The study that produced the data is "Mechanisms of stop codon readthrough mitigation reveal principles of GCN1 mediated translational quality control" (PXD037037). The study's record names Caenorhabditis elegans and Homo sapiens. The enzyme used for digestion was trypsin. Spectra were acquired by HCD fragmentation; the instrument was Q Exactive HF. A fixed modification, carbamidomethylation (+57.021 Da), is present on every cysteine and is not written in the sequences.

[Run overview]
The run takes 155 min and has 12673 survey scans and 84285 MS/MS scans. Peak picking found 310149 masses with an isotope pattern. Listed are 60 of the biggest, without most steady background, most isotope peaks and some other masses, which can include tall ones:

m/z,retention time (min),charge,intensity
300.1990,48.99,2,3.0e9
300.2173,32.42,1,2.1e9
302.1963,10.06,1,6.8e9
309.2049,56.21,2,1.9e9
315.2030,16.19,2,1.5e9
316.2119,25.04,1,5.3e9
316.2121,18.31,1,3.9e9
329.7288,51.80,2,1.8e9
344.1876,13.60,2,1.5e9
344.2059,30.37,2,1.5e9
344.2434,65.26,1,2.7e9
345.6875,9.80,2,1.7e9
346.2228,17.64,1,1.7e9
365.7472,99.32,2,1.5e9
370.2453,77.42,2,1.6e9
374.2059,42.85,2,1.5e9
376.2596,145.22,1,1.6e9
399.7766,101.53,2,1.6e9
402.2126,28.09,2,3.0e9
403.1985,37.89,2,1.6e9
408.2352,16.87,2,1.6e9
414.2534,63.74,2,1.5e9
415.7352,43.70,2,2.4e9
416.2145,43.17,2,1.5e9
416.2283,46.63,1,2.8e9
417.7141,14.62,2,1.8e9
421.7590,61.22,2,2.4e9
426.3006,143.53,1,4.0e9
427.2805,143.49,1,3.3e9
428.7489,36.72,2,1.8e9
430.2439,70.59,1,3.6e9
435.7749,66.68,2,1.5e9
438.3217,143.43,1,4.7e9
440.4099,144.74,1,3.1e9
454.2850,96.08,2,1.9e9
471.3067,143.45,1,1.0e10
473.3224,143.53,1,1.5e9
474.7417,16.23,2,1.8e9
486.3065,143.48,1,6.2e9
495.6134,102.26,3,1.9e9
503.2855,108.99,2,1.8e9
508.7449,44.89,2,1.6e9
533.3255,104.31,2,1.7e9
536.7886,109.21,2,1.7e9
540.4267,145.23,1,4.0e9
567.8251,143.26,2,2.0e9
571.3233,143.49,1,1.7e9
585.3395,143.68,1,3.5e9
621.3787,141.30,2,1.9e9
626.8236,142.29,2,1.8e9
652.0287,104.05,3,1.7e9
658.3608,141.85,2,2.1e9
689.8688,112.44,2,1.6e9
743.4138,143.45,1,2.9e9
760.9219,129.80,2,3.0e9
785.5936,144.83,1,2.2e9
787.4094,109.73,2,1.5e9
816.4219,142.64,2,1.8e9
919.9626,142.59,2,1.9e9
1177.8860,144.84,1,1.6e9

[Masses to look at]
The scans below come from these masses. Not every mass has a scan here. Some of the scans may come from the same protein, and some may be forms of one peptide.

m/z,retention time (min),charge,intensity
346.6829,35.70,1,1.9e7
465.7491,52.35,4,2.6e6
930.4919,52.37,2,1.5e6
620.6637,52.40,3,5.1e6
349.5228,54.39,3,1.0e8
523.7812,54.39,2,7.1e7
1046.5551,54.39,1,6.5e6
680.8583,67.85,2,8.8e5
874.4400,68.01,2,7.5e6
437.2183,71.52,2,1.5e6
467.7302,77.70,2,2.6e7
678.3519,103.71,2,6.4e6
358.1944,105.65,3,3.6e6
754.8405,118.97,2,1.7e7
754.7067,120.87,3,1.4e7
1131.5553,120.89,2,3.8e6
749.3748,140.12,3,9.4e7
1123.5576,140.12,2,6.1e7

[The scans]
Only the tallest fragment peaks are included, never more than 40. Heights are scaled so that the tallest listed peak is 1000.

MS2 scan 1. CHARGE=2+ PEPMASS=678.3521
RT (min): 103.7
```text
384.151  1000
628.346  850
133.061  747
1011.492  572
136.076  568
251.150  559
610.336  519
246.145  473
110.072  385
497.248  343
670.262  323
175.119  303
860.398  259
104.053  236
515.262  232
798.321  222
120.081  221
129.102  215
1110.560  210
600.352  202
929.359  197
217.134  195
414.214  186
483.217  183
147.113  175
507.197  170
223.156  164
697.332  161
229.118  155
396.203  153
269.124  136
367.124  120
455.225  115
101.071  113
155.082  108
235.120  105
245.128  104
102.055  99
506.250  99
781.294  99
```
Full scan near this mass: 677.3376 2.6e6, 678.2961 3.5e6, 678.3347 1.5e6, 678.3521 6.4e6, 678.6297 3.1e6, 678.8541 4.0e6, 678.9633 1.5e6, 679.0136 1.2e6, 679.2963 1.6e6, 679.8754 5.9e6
Call: HLYTLPGNDVIN (prob. 99%)
Ions assigned:
- y1, 133.061
- y2, 246.145
- b2, 251.150
- b3, 414.214
- b4, 515.262
- b5, 628.346
- b9, 1011.492
- b9++, 506.250
- b10, 1110.560
- y2-NH3, 229.118
- b3-H2O, 396.203
- b4-H2O, 497.248
- b5-H2O, 610.336
- a2, 223.156
- a5, 600.352
- int PG, 155.082
- int PGN, 269.124
- int PGND, 384.151
- int PGNDV, 483.217
- imm H, 110.072
- imm Y, 136.076

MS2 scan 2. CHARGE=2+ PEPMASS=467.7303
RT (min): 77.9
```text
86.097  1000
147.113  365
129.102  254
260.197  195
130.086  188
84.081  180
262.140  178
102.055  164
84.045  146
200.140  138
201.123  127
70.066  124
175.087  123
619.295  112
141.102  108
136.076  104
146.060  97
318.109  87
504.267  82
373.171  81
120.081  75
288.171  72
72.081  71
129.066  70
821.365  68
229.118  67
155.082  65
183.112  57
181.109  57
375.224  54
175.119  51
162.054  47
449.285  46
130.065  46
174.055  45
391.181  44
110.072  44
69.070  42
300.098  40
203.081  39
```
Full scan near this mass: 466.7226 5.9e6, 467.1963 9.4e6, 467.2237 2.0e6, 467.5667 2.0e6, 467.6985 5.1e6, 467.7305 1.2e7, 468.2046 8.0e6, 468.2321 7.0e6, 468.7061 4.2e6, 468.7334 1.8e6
Call: IW(+15.99)DLEDK (prob. 80%); or LW(+15.99)DLEDK (prob. 10%)
The sequence fits with Ile and with Leu.
Ions assigned, assuming the first:
- y1, 147.113
- y2, 262.140
- y3, 391.181
- y4, 504.267
- y5, 619.295
- y6, 821.365
- y1-H2O, 129.102
- y1-NH3, 130.086
- y3-H2O, 373.171
- a2, 288.171
- int DL-CO, 201.123
- int DL, 229.118
- int W(+15.99)D, 318.109
- imm E-H2O, 84.045
- imm K-NH3, 84.081
- imm L/I, 86.097
- imm E, 102.055

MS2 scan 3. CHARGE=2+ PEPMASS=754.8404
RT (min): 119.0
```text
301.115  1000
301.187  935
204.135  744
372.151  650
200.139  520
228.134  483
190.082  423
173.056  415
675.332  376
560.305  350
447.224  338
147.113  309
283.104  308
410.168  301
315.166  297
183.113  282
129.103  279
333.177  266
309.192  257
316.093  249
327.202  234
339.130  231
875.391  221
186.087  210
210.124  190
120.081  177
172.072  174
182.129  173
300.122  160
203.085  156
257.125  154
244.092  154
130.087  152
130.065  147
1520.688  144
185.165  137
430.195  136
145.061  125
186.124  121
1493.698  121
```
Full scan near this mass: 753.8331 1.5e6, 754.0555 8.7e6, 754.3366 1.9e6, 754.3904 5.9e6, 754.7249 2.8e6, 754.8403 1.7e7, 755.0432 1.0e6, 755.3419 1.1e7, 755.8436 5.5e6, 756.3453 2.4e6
Call: DGQAMLW(+31.99)DLNEGK (prob. 60%); or DGQAM(+31.99)LWDLNEGK (prob. 30%)
These differ only in where the modification sits.
Ions assigned, assuming the first:
- y1, 147.113
- y2, 204.135
- y3, 333.177
- y4, 447.224
- y5, 560.305
- y6, 675.332
- b2, 173.056
- b3, 301.115
- b4, 372.151
- y1-H2O, 129.103
- y1-NH3, 130.087
- y2-H2O, 186.124
- y3-H2O, 315.166
- y4-NH3, 430.195
- y7-H2O, 875.391
- b3-H2O, 283.104
- a2, 145.061
- int GQ, 186.087
- int LN-CO, 200.139
- int AM, 203.085
- int LN, 228.134
- int NE, 244.092
- int GQA, 257.125

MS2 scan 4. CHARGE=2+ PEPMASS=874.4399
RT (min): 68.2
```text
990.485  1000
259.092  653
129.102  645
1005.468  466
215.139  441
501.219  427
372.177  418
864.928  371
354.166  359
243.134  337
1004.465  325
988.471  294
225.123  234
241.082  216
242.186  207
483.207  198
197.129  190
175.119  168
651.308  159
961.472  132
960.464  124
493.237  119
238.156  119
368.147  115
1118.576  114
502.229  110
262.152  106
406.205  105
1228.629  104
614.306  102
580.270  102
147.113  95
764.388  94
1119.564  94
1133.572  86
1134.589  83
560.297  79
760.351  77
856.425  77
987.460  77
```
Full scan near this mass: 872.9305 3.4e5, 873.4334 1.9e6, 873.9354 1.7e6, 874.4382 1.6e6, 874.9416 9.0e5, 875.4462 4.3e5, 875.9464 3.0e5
Call: unassigned

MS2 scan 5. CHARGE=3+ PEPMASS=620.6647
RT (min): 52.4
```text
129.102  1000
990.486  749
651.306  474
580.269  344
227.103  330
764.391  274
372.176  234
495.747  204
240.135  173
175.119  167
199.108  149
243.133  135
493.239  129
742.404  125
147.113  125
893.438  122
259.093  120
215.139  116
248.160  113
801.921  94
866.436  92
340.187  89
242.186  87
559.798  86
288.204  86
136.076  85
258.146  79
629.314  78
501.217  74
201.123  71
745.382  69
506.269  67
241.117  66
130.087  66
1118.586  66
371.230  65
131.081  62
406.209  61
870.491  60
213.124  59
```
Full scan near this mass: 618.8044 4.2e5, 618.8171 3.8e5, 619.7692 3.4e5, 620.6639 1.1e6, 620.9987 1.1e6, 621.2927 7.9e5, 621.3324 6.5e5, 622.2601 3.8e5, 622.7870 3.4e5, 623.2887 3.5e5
Call: KEIEELKPEIASSGSSR (prob. 99%)
Ions assigned:
- y1, 175.119
- y4, 406.209
- y5, 493.239
- y6, 580.269
- y7, 651.306
- y8, 764.391
- y9, 893.438
- y10, 990.486
- y10++, 495.747
- y11, 1118.586
- y11++, 559.798
- y14++, 745.382
- y15++, 801.921
- y16++, 866.436
- b2, 258.146
- b3, 371.230
- b5, 629.314
- b6, 742.404
- b7, 870.491
- b2-H2O, 240.135
- b2-NH3, 241.117
- int PE-CO, 199.108
- int EI-CO, 215.139
- int PE, 227.103
- int LK, 242.186
- int EI, 243.133
- int EE, 259.093
- int PEI, 340.187
- int EIE, 372.176
- int EIEE, 501.217

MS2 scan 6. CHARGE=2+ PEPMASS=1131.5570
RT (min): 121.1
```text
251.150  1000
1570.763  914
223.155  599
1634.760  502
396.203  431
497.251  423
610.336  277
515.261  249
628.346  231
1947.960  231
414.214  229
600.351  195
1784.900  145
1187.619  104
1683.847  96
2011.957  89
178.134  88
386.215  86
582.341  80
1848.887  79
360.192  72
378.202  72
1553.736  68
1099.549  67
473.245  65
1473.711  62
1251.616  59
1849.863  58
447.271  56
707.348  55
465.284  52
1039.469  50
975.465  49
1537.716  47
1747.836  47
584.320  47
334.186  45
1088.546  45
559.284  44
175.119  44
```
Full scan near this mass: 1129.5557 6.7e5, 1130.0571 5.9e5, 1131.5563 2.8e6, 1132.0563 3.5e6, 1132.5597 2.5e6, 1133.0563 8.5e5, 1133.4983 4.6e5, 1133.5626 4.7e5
Against scan 1, this peptide measures about 906.41 Da heavier. Recurring here: scan 1's b2, b3, b4 and b5. Moved by the same mass: that scan's y1 to 1039.469 (y9 here).
Call: HLYTLPGNDVINAM(+15.99)SFSPNR (prob. 99%)
Ions assigned:
- y1, 175.119
- y3, 386.215
- y4, 473.245
- y6, 707.348
- y9, 1039.469
- y11, 1251.616
- y14, 1537.716
- y15, 1634.760
- y16, 1747.836
- y17, 1848.887
- y18, 2011.957
- b2, 251.150
- b3, 414.214
- b4, 515.261
- b5, 628.346
- y9-CH4SO, 975.465
- y10-CH4SO, 1088.546
- y11-CH4SO, 1187.619
- y14-CH4SO, 1473.711
- y15-CH4SO, 1570.763
- y16-CH4SO, 1683.847
- y17-CH4SO, 1784.900
- y18-CH4SO, 1947.960
- b3-H2O, 396.203
- b4-H2O, 497.251
- b5-H2O, 610.336
- a2, 223.155
- a5, 600.351
- parent-CH4SO++, 1099.549
- int LYT-H2O, 360.192
- int LYT, 378.202

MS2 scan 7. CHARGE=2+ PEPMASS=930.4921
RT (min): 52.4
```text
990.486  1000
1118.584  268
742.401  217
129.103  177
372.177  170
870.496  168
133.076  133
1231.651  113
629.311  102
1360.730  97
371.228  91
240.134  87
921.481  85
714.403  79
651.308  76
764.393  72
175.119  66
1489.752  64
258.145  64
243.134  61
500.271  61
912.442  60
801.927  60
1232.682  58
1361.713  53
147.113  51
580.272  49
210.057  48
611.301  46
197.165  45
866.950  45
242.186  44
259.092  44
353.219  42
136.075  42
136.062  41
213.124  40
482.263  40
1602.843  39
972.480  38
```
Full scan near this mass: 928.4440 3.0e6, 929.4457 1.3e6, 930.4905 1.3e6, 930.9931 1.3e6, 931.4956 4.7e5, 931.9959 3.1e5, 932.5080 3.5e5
Same neutral mass as scan 5, in a different charge state and at about the same time. Recurring here: scan 5's b7, y1, y6, y7, y8, y10, y11 and y15++.
Call: KEIEELKPEIASSGSSR (prob. 99%)
Ions assigned:
- y1, 175.119
- y6, 580.272
- y7, 651.308
- y8, 764.393
- y10, 990.486
- y11, 1118.584
- y14, 1489.752
- y15, 1602.843
- y15++, 801.927
- b2, 258.145
- b3, 371.228
- b4, 500.271
- b5, 629.311
- b6, 742.401
- b7, 870.496
- y10-H2O, 972.480
- b2-H2O, 240.134
- b3-H2O, 353.219
- b4-H2O, 482.263
- b5-H2O, 611.301
- a6, 714.403
- parent-H2O++, 921.481
- int LK, 242.186
- int EI, 243.134
- int EE, 259.092
- int EIE, 372.177

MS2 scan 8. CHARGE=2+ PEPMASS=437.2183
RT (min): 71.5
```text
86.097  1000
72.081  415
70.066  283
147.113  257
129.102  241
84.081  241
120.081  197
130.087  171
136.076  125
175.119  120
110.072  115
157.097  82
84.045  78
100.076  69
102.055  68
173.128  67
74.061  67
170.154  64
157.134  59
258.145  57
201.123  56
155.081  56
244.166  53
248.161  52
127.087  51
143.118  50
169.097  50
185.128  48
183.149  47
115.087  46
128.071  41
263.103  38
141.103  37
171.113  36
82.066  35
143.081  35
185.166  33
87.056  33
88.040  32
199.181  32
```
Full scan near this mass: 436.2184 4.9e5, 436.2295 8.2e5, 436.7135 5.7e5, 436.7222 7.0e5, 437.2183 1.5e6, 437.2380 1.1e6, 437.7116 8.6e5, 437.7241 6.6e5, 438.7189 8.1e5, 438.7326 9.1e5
Call: unassigned

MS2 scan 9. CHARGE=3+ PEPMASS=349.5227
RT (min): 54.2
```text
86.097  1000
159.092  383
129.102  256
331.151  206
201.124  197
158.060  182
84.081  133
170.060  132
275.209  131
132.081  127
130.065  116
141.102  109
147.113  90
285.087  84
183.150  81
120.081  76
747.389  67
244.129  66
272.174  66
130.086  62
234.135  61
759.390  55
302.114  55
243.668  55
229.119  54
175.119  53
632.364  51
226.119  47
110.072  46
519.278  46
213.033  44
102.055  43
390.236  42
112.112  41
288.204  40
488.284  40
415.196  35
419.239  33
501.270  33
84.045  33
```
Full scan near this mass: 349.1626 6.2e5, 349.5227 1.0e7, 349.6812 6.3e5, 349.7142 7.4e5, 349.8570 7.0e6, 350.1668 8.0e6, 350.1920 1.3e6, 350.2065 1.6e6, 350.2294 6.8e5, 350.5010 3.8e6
Call: IWDLEDKK (prob. 90%); or LWDLEDKK (prob. 10%)
The sequence fits with Ile and with Leu.
Ions assigned, assuming the first:
- y1, 147.113
- y2, 275.209
- y3, 390.236
- y4, 519.278
- y5, 632.364
- y6, 747.389
- b3, 415.196
- y1-H2O, 129.102
- y1-NH3, 130.086
- y4-H2O, 501.270
- a2, 272.174
- int DL-CO, 201.124
- int DL, 229.119
- int DK, 244.129
- int WD, 302.114
- imm E-H2O, 84.045
- imm K-NH3, 84.081
- imm L/I, 86.097
- imm E, 102.055
- imm W, 159.092

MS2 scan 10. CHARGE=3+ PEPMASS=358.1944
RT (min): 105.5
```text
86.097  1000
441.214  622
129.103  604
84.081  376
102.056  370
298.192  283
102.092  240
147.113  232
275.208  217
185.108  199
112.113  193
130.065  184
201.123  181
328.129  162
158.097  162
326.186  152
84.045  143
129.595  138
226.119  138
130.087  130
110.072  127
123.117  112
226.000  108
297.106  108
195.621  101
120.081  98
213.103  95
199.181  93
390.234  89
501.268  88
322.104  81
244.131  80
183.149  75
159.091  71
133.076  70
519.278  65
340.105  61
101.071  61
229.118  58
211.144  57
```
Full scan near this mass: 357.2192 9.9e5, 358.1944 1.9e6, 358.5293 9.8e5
Compared with scan 9, the neutral mass is about 26.02 Da heavier. Shared peaks include scan 9's y1, y2, y3 and y4. Moved by the same mass: scan 9's b3 to 441.214.
Call: (+26.02)-IWDLEDKK (prob. 80%); or (+26.02)-LWDLEDKK (prob. 10%)
The sequence fits with Ile and with Leu.
Ions assigned, assuming the first:
- y1, 147.113
- y2, 275.208
- y3, 390.234
- y3++, 195.621
- y4, 519.278
- b2, 326.186
- b3, 441.214
- y1-H2O, 129.103
- y1-NH3, 130.087
- y2-NH3++, 129.595
- y4-H2O, 501.268
- a1, 112.113
- a2, 298.192
- int DL-CO, 201.123
- int DL, 229.118
- int DK, 244.131
- imm E-H2O, 84.045
- imm K-NH3, 84.081
- imm L/I, 86.097
- imm E, 102.056
- imm W, 159.091

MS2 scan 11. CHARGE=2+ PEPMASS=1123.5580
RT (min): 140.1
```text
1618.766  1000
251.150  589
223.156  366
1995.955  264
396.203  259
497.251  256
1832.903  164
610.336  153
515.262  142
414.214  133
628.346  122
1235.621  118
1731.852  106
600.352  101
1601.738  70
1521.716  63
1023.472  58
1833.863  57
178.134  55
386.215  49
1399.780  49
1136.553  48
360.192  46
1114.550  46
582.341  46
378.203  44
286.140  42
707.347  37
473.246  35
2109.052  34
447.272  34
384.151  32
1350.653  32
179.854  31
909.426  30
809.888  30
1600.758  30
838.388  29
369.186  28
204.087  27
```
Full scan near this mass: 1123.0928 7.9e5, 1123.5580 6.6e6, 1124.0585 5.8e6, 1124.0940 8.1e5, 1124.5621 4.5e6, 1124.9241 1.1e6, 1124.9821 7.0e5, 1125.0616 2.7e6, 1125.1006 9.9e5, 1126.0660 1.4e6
Against scan 6, the neutral mass is about 16.00 Da lighter. The peaks in common include scan 6's b2, b3, b4, b5, y3, y4 and y6. Shifted by that mass: that scan's y9 to 1023.472, y11 to 1235.621, y14 to 1521.716, y15 to 1618.766, y16 to 1731.852.
Call: HLYTLPGNDVINAMSFSPNR (prob. 99%)
Ions assigned:
- y3, 386.215
- y4, 473.246
- y6, 707.347
- y7, 838.388
- y8, 909.426
- y9, 1023.472
- y10, 1136.553
- y11, 1235.621
- y12, 1350.653
- y14, 1521.716
- y15, 1618.766
- y15++, 809.888
- y16, 1731.852
- y17, 1832.903
- y18, 1995.955
- y19, 2109.052
- b2, 251.150
- b3, 414.214
- b4, 515.262
- b5, 628.346
- y3-NH3, 369.186
- y15-H2O, 1600.758
- y15-NH3, 1601.738
- b3-H2O, 396.203
- b4-H2O, 497.251
- b5-H2O, 610.336
- a2, 223.156
- a5, 600.352
- parent-H2O++, 1114.550
- int LYT-H2O, 360.192
- int LYT, 378.203
- int PGND, 384.151

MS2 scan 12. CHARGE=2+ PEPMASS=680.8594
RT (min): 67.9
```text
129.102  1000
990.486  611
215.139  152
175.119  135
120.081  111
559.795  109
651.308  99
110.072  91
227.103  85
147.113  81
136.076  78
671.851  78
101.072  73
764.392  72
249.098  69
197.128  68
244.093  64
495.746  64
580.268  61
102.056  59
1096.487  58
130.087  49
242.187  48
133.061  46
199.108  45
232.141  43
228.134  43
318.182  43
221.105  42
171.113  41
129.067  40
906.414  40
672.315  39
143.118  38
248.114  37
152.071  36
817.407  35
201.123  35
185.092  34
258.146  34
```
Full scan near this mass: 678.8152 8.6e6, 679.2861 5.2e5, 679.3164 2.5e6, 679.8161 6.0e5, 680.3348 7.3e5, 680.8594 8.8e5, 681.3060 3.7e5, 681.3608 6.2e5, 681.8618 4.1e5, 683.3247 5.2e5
Compared with scan 7, the neutral mass is about 499.27 Da lighter. Recurring here: scan 7's y1, y6, y7, y8 and y10.
Call: ELKPEIASSGSSR (prob. 99%)
Ions assigned:
- y1, 175.119
- y6, 580.268
- y7, 651.308
- y8, 764.392
- y10, 990.486
- y10++, 495.746
- y11++, 559.795
- a1, 102.056
- a2, 215.139
- parent-H2O++, 671.851

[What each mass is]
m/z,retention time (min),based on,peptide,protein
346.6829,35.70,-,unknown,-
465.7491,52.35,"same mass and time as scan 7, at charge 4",KEIEELKPEIASSGSSR,rack-1
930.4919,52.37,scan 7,KEIEELKPEIASSGSSR,rack-1
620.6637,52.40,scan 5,KEIEELKPEIASSGSSR,rack-1
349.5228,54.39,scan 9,IWDLEDKK,rack-1 (or a close relative)
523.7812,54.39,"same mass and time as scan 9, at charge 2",IWDLEDKK,rack-1 (or a close relative)
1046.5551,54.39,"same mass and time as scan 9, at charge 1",IWDLEDKK,rack-1 (or a close relative)
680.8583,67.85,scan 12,ELKPEIASSGSSR,rack-1
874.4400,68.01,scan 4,unknown,-
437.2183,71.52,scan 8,unknown,-
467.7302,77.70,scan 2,IW(+15.99)DLEDK (I or L uncertain),rack-1 (or a close relative)
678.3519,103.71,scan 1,HLYTLPGNDVIN,rack-1
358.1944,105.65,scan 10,(+26.02)-IWDLEDKK (I or L uncertain),rack-1 (or a close relative)
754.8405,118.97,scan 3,DGQAMLW(+31.99)DLNEGK (site uncertain),rack-1 (or a close relative)
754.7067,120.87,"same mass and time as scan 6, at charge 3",HLYTLPGNDVINAM(+15.99)SFSPNR,rack-1
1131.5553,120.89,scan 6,HLYTLPGNDVINAM(+15.99)SFSPNR,rack-1
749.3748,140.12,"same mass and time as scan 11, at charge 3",HLYTLPGNDVINAMSFSPNR,rack-1
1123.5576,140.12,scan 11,HLYTLPGNDVINAMSFSPNR,rack-1

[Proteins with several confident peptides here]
- Scans 1, 2, 3, 5, 6, 7, 9, 10, 11 and 12: 7 peptides of Small ribosomal subunit protein RACK1 (rack-1, Q21215). These scans cover residues 219-251 and 264-287 of its 325 residues. 3 of the peptides could also come from a close relative.